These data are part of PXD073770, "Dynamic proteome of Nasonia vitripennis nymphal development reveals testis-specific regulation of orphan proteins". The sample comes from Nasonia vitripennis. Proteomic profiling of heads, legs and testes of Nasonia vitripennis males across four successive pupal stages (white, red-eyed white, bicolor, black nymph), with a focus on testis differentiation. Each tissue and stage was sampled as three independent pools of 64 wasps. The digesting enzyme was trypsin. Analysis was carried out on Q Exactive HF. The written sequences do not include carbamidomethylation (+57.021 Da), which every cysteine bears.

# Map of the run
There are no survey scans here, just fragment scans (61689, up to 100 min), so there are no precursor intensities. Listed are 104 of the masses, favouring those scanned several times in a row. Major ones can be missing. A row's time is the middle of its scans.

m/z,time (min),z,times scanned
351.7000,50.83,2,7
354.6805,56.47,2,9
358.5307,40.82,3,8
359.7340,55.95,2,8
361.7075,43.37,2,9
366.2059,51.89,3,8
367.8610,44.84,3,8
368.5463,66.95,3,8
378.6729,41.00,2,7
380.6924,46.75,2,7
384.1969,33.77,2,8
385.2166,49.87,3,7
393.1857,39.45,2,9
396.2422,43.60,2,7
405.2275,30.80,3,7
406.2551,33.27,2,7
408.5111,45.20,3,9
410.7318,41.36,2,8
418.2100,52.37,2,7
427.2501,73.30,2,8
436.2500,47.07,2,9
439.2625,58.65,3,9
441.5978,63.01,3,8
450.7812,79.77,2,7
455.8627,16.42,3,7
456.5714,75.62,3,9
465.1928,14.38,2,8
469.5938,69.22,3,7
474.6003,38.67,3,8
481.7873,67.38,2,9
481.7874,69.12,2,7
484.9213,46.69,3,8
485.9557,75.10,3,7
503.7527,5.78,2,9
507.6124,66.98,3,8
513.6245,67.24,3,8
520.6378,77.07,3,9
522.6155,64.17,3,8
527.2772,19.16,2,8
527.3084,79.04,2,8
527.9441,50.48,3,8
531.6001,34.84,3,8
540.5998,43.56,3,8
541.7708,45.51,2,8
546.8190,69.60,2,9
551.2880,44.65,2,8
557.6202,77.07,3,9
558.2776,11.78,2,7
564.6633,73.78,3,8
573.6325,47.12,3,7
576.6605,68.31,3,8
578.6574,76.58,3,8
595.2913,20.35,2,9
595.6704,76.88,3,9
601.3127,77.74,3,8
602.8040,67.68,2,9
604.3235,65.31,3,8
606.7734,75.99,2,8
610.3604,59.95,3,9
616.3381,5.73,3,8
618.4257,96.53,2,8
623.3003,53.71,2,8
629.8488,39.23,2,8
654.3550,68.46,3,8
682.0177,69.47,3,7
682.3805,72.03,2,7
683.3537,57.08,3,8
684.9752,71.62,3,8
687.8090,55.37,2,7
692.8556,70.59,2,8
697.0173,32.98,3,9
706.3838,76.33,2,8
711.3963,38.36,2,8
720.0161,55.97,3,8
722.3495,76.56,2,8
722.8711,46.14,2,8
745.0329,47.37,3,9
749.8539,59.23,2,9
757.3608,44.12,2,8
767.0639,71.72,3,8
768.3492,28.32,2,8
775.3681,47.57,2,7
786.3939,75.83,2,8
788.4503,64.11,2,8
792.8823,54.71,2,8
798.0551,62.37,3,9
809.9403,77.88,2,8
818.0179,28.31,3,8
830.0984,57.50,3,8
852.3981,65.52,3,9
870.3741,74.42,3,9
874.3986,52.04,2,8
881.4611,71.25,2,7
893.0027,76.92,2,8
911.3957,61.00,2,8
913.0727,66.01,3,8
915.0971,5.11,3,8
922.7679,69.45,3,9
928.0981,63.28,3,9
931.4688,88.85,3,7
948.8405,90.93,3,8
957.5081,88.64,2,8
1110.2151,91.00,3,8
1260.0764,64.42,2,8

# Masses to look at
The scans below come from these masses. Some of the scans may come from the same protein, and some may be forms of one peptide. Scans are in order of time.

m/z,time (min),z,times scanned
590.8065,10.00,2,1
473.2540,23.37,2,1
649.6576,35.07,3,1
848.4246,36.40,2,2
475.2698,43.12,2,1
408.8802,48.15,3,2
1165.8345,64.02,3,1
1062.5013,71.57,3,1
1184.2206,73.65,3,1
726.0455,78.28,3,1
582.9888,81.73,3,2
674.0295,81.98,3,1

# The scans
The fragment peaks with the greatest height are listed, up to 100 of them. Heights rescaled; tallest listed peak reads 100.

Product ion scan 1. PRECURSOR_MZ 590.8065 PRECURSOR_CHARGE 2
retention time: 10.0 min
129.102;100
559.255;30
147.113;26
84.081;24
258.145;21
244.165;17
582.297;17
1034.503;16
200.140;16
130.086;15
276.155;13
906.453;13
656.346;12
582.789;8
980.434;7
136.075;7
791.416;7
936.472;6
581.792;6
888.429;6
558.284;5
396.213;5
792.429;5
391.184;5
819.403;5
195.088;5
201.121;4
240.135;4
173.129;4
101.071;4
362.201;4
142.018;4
Interpretation: SLRGQNYSQK
ID confidence: almost certain
Fragment annotation:
- 84.081: immonium K-NH3
- 101.071: immonium Q
- 129.102: y1-H2O
- 130.086: y1-NH3
- 136.075: immonium Y
- 147.113: y1
- 173.129: a2
- 201.121: b2
- 258.145: y2-NH3
- 362.201: y3
- 581.792: precursor-H2O^2+
- 582.297: precursor-NH3^2+
- 656.346: b6
- 791.416: a7
- 819.403: b7
- 888.429: b8-H2O
- 906.453: b8
- 1034.503: b9

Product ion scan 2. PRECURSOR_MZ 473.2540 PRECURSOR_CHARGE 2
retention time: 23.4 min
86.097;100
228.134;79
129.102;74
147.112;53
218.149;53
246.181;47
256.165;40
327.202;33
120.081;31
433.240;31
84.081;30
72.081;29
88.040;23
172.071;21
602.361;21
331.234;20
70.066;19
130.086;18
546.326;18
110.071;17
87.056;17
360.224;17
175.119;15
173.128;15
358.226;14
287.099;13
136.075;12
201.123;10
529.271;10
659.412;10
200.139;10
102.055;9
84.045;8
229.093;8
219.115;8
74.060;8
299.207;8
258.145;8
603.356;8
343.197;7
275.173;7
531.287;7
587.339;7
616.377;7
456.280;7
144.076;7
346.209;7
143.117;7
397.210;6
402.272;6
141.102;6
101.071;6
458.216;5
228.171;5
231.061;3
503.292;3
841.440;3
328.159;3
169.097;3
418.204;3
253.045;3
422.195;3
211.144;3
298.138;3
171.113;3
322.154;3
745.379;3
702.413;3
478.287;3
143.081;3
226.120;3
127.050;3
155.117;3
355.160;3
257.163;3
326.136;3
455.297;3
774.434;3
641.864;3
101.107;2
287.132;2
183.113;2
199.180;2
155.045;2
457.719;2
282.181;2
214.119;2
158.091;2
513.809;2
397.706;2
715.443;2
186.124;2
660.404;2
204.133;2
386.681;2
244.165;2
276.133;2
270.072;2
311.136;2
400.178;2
Interpretation: NGDLISAQK
ID confidence: almost certain
Fragment annotation:
- 84.045: immonium Q-NH3
- 84.081: immonium K-NH3
- 86.097: immonium L/I
- 87.056: a1
- 88.040: immonium D
- 101.071: immonium Q
- 101.107: immonium K
- 129.102: y1-H2O
- 130.086: y1-NH3
- 144.076: a2
- 147.112: y1
- 155.045: b2-NH3
- 172.071: b2
- 257.163: y2-H2O
- 258.145: y2-NH3
- 270.072: b3-NH3
- 275.173: y2
- 287.099: b3
- 346.209: y3
- 400.178: b4
- 433.240: y4
- 546.326: y5
- 659.412: y6
- 774.434: y7

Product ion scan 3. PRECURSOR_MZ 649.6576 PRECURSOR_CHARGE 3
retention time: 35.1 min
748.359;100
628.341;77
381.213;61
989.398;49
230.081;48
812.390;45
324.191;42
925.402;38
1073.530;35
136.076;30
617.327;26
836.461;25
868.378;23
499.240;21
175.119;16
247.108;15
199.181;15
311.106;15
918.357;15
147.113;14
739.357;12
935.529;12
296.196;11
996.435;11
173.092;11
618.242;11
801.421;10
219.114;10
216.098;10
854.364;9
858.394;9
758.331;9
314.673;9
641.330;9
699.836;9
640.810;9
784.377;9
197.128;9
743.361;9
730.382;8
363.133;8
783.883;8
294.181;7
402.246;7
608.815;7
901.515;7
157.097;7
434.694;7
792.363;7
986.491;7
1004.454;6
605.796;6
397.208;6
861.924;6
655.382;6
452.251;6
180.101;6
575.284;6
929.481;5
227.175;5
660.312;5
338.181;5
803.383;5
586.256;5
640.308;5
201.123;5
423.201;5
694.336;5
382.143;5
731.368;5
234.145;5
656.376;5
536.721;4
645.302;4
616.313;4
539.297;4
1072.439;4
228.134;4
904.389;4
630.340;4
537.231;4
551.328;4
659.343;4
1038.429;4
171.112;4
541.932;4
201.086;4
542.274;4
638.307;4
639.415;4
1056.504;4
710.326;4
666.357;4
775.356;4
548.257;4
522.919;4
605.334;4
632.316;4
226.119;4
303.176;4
Interpretation: [-17.0265]-QLVGAPTSHSKDDPEVQR
ID confidence: almost certain
Fragment annotation:
- 157.097: int(VG)
- 175.119: y1
- 197.128: a2
- 226.119: int(GAP)
- 228.134: int(VQ)
- 296.196: a3
- 303.176: y2
- 314.673: y5^2+
- 324.191: b3
- 381.213: b4
- 402.246: y3
- 423.201: int(PTSH)
- 452.251: b5
- 541.932: y15^3+
- 605.796: y10^2+
- 628.341: y5
- 640.308: y11-H2O^2+
- 660.312: b13^2+
- 699.836: y12^2+
- 739.357: y13-H2O^2+
- 743.361: y6
- 748.359: y13^2+
- 783.883: y14^2+
- 803.383: y15-H2O^2+
- 812.390: y15^2+
- 858.394: y7
- 861.924: y16^2+
- 986.491: y8
- 1056.504: y9-NH3
- 1073.530: y9
Likely interfering peptide: TNM[+15.9949]VGLDTFRK (2+, m/z 649.33): y1 147.113, b2 216.098, b3 363.133, y4 551.328, y5 666.357, y7 836.461, y8 935.529

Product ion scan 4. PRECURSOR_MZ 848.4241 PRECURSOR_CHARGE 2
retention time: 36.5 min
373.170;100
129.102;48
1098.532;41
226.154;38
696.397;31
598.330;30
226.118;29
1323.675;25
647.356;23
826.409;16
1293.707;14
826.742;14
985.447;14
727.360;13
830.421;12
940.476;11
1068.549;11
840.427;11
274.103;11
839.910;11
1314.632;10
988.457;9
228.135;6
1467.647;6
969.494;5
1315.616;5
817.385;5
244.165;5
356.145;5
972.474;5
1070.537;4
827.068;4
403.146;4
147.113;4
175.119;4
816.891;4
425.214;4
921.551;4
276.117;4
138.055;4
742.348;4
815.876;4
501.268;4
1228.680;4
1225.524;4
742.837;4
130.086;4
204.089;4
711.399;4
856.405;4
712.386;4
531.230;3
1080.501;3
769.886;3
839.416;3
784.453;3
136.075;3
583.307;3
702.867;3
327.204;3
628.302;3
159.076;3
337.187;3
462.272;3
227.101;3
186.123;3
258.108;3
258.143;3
Interpretation: not identified

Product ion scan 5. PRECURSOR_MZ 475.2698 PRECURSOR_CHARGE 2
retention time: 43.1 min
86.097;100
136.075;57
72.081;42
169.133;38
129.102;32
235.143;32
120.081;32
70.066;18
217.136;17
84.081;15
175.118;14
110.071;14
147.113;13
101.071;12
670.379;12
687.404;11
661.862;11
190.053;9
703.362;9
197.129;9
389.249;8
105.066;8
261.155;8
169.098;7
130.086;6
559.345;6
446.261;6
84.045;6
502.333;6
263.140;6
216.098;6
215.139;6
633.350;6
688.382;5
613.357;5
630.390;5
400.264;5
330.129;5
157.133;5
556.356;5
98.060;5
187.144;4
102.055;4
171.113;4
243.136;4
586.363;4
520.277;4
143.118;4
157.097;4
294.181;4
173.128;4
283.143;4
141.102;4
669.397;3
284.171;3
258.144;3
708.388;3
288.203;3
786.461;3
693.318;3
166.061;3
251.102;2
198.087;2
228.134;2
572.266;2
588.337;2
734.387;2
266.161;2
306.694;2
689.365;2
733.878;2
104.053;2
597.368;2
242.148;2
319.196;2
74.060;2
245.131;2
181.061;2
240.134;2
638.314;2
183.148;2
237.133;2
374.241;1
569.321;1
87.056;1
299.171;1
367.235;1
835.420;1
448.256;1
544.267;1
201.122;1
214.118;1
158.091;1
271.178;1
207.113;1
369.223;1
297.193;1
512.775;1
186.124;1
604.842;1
Interpretation: YVQLGLEK
ID confidence: almost certain
Fragment annotation:
- 72.081: immonium V
- 84.045: immonium E-H2O
- 84.081: immonium K-NH3
- 86.097: immonium L/I
- 101.071: immonium Q
- 102.055: immonium E
- 129.102: y1-H2O
- 130.086: y1-NH3
- 136.075: immonium Y
- 143.118: int(LG-CO)
- 147.113: y1
- 171.113: int(LG)
- 215.139: int(LE-CO)
- 228.134: int(VQ)
- 235.143: a2
- 242.148: int(QL)
- 243.136: int(LE)
- 245.131: b2-H2O
- 258.144: y2-H2O
- 263.140: b2
- 299.171: int(QLG)
- 446.261: y4
- 559.345: y5
- 669.397: y6-H2O
- 670.379: y6-NH3
- 687.404: y6

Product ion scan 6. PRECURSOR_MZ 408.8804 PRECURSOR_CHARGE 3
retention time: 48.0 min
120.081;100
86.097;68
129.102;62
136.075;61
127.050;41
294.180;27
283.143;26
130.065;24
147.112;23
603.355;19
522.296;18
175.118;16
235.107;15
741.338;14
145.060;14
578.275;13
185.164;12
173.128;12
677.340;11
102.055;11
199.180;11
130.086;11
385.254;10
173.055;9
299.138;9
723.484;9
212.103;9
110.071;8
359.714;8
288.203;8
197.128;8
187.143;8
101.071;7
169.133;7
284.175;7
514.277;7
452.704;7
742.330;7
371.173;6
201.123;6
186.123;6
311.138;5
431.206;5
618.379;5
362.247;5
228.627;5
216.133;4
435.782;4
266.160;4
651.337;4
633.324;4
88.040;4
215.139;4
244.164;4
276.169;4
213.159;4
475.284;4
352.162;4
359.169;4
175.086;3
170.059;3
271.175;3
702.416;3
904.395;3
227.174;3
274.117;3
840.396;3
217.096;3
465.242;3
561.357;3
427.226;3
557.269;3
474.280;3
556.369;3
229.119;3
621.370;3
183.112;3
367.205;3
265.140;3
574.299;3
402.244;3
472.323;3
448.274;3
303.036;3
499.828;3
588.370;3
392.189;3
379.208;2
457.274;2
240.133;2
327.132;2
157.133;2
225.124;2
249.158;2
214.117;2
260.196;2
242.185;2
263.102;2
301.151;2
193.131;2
Interpretation: SKPNFEIDFK
ID confidence: almost certain
Fragment annotation:
- 86.097: immonium L/I
- 88.040: immonium D
- 102.055: immonium E
- 120.081: immonium F
- 129.102: y1-H2O
- 130.086: y1-NH3
- 147.112: y1
- 214.117: b4^2+
- 216.133: b2
- 276.169: y2-H2O
- 294.180: y2
- 359.169: int(PNF)
- 392.189: y3-NH3
- 427.226: b4
- 522.296: y4
- 557.269: b5-NH3
- 574.299: b5
- 633.324: y5-H2O
- 651.337: y5
Likely interfering peptide: GDFYYFM[+15.9949]HK (3+, m/z 408.51): b2 173.055, y3 431.206, y4 578.275, y5 741.338, y6 904.395

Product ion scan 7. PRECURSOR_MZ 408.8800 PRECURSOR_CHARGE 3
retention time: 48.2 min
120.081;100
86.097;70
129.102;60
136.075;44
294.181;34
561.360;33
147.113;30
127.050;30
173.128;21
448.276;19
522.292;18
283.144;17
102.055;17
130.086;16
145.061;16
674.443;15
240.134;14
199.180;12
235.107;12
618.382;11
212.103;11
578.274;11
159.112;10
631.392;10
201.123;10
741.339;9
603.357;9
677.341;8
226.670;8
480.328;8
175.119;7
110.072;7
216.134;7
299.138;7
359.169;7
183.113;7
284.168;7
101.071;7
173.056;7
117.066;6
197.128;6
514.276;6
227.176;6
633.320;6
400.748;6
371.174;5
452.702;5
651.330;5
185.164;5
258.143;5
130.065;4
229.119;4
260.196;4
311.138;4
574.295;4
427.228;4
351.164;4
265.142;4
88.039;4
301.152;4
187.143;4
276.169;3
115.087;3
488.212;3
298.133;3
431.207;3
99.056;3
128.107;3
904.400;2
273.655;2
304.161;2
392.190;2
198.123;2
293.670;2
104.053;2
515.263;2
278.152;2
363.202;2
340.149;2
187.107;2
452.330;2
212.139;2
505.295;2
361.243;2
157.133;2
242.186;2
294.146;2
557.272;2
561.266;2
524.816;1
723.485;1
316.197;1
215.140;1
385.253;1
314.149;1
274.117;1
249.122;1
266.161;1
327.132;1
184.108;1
Same precursor as scan 6 and at about the same time. Shared peaks include that scan's b2, b4, b5, y1, y2, y4 and y5.
Interpretation: SKPNFEIDFK
ID confidence: almost certain
Fragment annotation:
- 86.097: immonium L/I
- 88.039: immonium D
- 102.055: immonium E
- 120.081: immonium F
- 129.102: y1-H2O
- 130.086: y1-NH3
- 147.113: y1
- 198.123: b2-H2O
- 216.134: b2
- 276.169: y2-H2O
- 294.181: y2
- 359.169: int(PNF)
- 427.228: b4
- 488.212: int(PNFE)
- 522.292: y4
- 557.272: b5-NH3
- 574.295: b5
- 633.320: y5-H2O
- 651.330: y5
Likely interfering peptide: GDFYYFM[+15.9949]HK (3+, m/z 408.51): b2 173.056, y3 431.207, y4 578.274, y5 741.339, y6 904.400

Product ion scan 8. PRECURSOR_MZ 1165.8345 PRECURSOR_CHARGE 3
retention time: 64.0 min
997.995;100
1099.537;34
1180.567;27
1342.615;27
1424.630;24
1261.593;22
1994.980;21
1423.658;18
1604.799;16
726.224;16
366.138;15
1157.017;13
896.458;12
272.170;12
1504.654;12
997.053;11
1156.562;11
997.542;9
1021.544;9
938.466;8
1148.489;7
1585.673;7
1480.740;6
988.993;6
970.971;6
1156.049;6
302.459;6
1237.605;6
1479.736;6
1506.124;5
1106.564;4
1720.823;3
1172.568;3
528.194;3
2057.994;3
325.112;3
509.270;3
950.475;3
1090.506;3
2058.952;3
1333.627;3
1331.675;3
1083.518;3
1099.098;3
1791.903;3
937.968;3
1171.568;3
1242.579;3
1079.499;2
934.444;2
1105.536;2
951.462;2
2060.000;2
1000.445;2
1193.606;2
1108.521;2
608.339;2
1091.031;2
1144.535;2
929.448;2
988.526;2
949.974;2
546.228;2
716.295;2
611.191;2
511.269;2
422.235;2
Interpretation: no reliable match

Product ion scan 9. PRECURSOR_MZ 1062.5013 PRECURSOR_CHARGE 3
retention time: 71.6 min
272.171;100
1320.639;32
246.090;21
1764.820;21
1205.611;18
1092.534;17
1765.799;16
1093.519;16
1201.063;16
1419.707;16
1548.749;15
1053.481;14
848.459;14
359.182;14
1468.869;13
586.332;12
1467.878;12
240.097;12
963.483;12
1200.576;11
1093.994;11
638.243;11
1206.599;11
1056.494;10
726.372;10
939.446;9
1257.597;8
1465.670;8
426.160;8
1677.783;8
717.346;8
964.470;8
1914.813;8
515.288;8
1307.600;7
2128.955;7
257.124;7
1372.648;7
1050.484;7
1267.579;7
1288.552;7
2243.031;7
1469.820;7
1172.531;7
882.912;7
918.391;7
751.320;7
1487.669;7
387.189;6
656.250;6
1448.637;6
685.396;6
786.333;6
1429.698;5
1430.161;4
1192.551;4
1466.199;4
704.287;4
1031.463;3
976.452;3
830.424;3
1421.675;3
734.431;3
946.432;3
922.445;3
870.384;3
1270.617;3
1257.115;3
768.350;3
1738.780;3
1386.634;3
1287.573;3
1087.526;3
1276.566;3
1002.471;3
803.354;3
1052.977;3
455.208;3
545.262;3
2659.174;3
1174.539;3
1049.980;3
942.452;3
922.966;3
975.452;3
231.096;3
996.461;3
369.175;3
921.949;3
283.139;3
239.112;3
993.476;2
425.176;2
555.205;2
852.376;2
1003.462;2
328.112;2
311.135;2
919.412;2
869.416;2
Interpretation: QQADETITISFNVNHTVDTESEPEIDPR
ID confidence: almost certain
Fragment annotation:
- 239.112: b2-H2O
- 240.097: b2-NH3
- 257.124: b2
- 272.171: y2
- 311.135: b3-NH3
- 425.176: b4-H2O
- 426.160: b4-NH3
- 555.205: b5-NH3
- 656.250: b6-NH3
- 726.372: y6
- 768.350: b7-H2O
- 869.416: b8-H2O
- 870.384: b8-NH3
- 942.452: y8
- 976.452: y17^2+
- 1049.980: y18^2+
- 1053.481: y9-H2O
- 1056.494: precursor-H2O^3+
- 1087.526: b10
- 1093.519: y19^2+
- 1172.531: y10
- 1200.576: y21^2+
- 1257.115: y22^2+
- 1287.573: y11
- 1386.634: y12
- 1429.698: y25^2+
- 1448.637: b26-H2O^2+
- 1487.669: y13
- 1738.780: y15

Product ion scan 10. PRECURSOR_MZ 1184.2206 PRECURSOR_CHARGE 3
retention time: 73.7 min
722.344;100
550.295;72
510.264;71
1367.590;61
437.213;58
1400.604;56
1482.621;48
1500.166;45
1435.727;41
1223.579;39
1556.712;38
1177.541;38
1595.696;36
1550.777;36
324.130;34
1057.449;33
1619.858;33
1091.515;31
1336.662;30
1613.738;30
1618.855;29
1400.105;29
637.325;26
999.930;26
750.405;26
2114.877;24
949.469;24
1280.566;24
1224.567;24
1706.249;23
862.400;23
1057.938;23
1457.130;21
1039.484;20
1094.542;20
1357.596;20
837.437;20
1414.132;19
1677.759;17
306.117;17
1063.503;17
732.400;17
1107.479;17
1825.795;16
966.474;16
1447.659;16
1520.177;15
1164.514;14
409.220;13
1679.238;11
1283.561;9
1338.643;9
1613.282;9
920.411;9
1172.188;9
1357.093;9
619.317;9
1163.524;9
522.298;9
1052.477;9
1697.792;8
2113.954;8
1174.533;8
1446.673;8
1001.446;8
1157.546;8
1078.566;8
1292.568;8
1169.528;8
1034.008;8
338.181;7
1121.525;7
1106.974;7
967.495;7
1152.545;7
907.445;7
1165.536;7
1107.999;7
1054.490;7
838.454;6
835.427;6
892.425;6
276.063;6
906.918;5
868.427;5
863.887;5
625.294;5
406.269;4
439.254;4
Interpretation: HGELLSLSEQELVDCDKLDSGCNGGLPDTAYR isolated at M+2
ID confidence: almost certain
Fragment annotation:
- 276.063: int(DC)
- 306.117: b3-H2O
- 324.130: b3
- 338.181: y2
- 409.220: y3
- 437.213: b4
- 510.264: y4
- 522.298: a5
- 550.295: b5
- 619.317: b6-H2O
- 625.294: y5
- 637.325: b6
- 722.344: y6
- 732.400: b7-H2O
- 750.405: b7
- 835.427: y7
- 837.437: b8
- 862.400: y16^2+
- 949.469: y9
- 966.474: b9
- 999.930: y18^2+
- 1034.008: b18^2+
- 1057.449: y19^2+
- 1063.503: y10
- 1091.515: b19^2+
- 1094.542: b10
- 1106.974: y20^2+
- 1107.479: y20^2+ isotope
- 1163.524: b21^2+
- 1177.541: precursor-H2O^3+
- 1223.579: b11
- 1280.566: y12
- 1283.561: y23-NH3^2+
- 1336.662: b12
- 1357.596: b25^2+
- 1367.590: y13
- 1400.105: y25^2+
- 1400.604: y25^2+ isotope
- 1414.132: b26^2+
- 1435.727: b13
- 1447.659: y26-H2O^2+
- 1482.621: y14
- 1500.166: y27^2+
- 1520.177: b28^2+
- 1550.777: b14
- 1556.712: y28^2+
- 1595.696: y15
- 1677.759: y30^2+
- 1679.238: b31-NH3^2+
- 1697.792: y31-NH3^2+
- 1706.249: y31^2+
- 1825.795: b16

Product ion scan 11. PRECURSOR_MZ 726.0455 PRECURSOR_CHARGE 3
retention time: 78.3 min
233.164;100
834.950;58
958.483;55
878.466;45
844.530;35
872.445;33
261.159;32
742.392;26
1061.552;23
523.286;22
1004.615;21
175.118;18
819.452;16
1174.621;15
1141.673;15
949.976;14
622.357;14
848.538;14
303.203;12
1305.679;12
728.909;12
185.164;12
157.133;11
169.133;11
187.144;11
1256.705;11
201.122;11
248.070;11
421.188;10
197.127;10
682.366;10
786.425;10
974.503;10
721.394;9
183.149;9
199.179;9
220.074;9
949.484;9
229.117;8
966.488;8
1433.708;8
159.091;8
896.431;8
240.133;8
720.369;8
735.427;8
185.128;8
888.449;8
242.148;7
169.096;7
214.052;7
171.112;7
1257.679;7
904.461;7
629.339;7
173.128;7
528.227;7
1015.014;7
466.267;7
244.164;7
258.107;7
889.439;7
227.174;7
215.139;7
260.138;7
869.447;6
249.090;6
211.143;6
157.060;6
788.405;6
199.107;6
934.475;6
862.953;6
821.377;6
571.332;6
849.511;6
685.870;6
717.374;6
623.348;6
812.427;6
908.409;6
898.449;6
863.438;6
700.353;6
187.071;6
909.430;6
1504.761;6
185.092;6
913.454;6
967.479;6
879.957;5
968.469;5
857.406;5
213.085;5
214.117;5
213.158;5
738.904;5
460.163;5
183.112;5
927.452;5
Interpretation: FLCSPDSLDHGVLIVGYGVK
ID confidence: almost certain
Fragment annotation:
- 173.128: int(SL-CO)
- 183.112: int(SL-H2O)
- 185.092: int(SP)
- 185.164: int(VL-CO)
- 199.179: int(LI-CO)
- 201.122: int(SL)
- 213.085: int(PD)
- 213.158: int(VL)
- 220.074: int(CS-CO)
- 227.174: int(LI)
- 229.117: int(LD)
- 233.164: a2
- 248.070: int(CS)
- 261.159: b2
- 303.203: y3
- 421.188: b3
- 466.267: y4
- 523.286: y5
- 528.227: int(PDSLD)
- 571.332: y11^2+
- 622.357: y6
- 720.369: precursor-NH3^3+
- 728.909: y14^2+
- 786.425: y15^2+
- 834.950: y16^2+
- 878.466: y17^2+
- 949.484: y18-H2O^2+
- 949.976: y18-NH3^2+
- 958.483: y18^2+
- 1004.615: y10
- 1015.014: y19^2+
- 1141.673: y11
- 1256.705: y12

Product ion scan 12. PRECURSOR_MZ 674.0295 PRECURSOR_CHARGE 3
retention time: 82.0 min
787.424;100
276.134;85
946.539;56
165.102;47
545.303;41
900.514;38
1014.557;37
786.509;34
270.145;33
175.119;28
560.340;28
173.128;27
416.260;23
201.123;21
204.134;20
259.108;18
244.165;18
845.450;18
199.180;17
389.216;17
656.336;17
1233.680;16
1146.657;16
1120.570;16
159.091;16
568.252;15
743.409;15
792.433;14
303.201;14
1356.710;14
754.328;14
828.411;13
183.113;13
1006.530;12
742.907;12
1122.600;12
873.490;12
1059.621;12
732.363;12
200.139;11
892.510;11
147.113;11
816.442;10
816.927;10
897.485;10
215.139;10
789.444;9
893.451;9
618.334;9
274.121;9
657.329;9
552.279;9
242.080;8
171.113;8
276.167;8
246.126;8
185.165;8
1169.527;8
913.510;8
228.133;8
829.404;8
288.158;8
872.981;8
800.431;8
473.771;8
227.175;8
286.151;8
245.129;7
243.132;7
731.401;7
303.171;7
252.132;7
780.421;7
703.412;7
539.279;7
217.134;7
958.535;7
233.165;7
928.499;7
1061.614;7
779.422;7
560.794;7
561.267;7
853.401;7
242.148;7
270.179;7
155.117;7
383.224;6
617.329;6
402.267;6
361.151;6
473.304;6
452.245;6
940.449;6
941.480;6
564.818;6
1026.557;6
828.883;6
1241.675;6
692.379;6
Interpretation: FQIFKDNLNLIEELQR
ID confidence: highly likely
Fragment annotation:
- 175.119: y1
- 259.108: b2-NH3
- 276.134: b2
- 286.151: y2-NH3
- 389.216: b3
- 416.260: y3
- 545.303: y4
- 552.279: b9-NH3^2+
- 560.794: b9^2+
- 617.329: b10^2+
- 656.336: y5-H2O
- 657.329: y5-NH3
- 742.907: y12^2+
- 743.409: y12^2+ isotope
- 787.424: y6
- 816.442: y13^2+
- 872.981: y14^2+
- 873.490: y14^2+ isotope
- 893.451: b7
- 900.514: y7
- 928.499: y15-NH3^2+
- 1006.530: b8
- 1014.557: y8
- 1120.570: b9
- 1233.680: b10
- 1241.675: y10
- 1356.710: y11
Likely interfering peptide: HDMLAWVNDCLQSSFAK (3+, m/z 674.64): y1 147.113, y5 539.279, b5 568.252, b6 754.328, y7 780.421, b7 853.401, y8 940.449, y10 1169.527

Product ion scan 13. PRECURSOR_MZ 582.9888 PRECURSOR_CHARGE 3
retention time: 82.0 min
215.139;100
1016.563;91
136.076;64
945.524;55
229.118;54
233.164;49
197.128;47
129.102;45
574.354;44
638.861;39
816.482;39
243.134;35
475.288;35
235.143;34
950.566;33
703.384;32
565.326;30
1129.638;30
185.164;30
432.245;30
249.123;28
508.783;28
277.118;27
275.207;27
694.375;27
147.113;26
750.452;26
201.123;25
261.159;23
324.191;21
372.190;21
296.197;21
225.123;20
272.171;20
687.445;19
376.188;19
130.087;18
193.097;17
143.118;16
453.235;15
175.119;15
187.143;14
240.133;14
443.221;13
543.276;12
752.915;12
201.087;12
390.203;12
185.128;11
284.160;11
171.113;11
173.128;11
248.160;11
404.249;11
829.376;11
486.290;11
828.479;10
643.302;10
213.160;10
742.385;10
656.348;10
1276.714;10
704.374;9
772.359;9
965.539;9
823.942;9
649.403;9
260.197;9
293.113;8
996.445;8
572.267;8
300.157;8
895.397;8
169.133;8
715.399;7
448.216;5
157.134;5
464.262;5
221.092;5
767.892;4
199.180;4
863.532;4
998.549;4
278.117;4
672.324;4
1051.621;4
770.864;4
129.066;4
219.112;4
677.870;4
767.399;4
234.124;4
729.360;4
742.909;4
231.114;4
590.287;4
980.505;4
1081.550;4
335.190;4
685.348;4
Interpretation: ELVEFLAEEIVAEKK
ID confidence: almost certain
Fragment annotation:
- 129.102: y1-H2O
- 130.087: y1-NH3
- 143.118: int(VA-CO)
- 147.113: y1
- 157.134: int(LA-CO)
- 171.113: int(VA)
- 185.128: int(LA)
- 185.164: int(LV-CO)
- 201.087: int(AE)
- 201.123: int(VE-CO)
- 213.160: int(LV)
- 215.139: a2
- 225.123: b2-H2O
- 229.118: int(VE)
- 233.164: int(FL-CO)
- 243.134: b2
- 249.123: int(EF-CO)
- 261.159: int(FL)
- 275.207: y2
- 277.118: int(EF)
- 300.157: int(VAE)
- 324.191: b3-H2O
- 372.190: int(EFL-H2O)
- 376.188: int(VEF)
- 390.203: int(EFL)
- 404.249: y3
- 453.235: b4-H2O
- 464.262: y8-H2O^2+
- 475.288: y4
- 508.783: y9^2+
- 565.326: y10^2+
- 574.354: y5
- 638.861: y11^2+
- 687.445: y6
- 694.375: y12-H2O^2+
- 703.384: y12^2+
- 752.915: y13^2+
- 816.482: y7
- 945.524: y8
- 998.549: y9-H2O
- 1016.563: y9
- 1129.638: y10
- 1276.714: y11
Likely interfering peptide: VYEILYHLTQPEIK (3+, m/z 582.65): y2 260.197, y4 486.290, y6 715.399, y7 828.479, y8 965.539

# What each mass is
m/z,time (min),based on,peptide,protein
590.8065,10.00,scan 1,SLRGQNYSQK,Cysteine proteinase CG12163 (A0A7M7G8P9)
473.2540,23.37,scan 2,NGDLISAQK,Cysteine proteinase CG12163 (A0A7M7G8P9)
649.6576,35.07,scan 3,[-17.0265]-QLVGAPTSHSKDDPEVQR,Cysteine proteinase CG12163 (A0A7M7G8P9)
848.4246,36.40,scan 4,unknown,-
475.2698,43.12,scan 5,YVQLGLEK,Cysteine proteinase CG12163 (A0A7M7G8P9)
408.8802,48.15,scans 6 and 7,SKPNFEIDFK,"Complement component 1 Q subcomponent-binding protein, mitochondrial (A0A7M7LUB5)"
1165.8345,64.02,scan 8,unknown,-
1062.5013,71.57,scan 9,QQADETITISFNVNHTVDTESEPEIDPR,"Complement component 1 Q subcomponent-binding protein, mitochondrial (A0A7M7LUB5)"
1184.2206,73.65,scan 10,HGELLSLSEQELVDCDKLDSGCNGGLPDTAYR isolated at M+2,Cysteine proteinase CG12163 (A0A7M7G8P9)
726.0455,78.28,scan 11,FLCSPDSLDHGVLIVGYGVK,Cysteine proteinase CG12163 (A0A7M7G8P9)
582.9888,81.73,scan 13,ELVEFLAEEIVAEKK,"Complement component 1 Q subcomponent-binding protein, mitochondrial (A0A7M7LUB5)"
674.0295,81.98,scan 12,FQIFKDNLNLIEELQR,Cysteine proteinase CG12163 (A0A7M7G8P9)

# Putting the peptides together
- Scans 1, 2, 3, 5, 10, 11 and 12: 7 peptides of Cysteine proteinase CG12163 (100123649, A0A7M7G8P9). These scans cover residues 63-71, 594-619, 708-717, 752-767, 858-889 and 968-987 of its 1036 residues.
- Scans 6, 7, 9 and 13: 3 peptides of Complement component 1 Q subcomponent-binding protein, mitochondrial (100117685, A0A7M7LUB5). These scans cover residues 75-89, 117-144 and 155-164 of its 267 residues.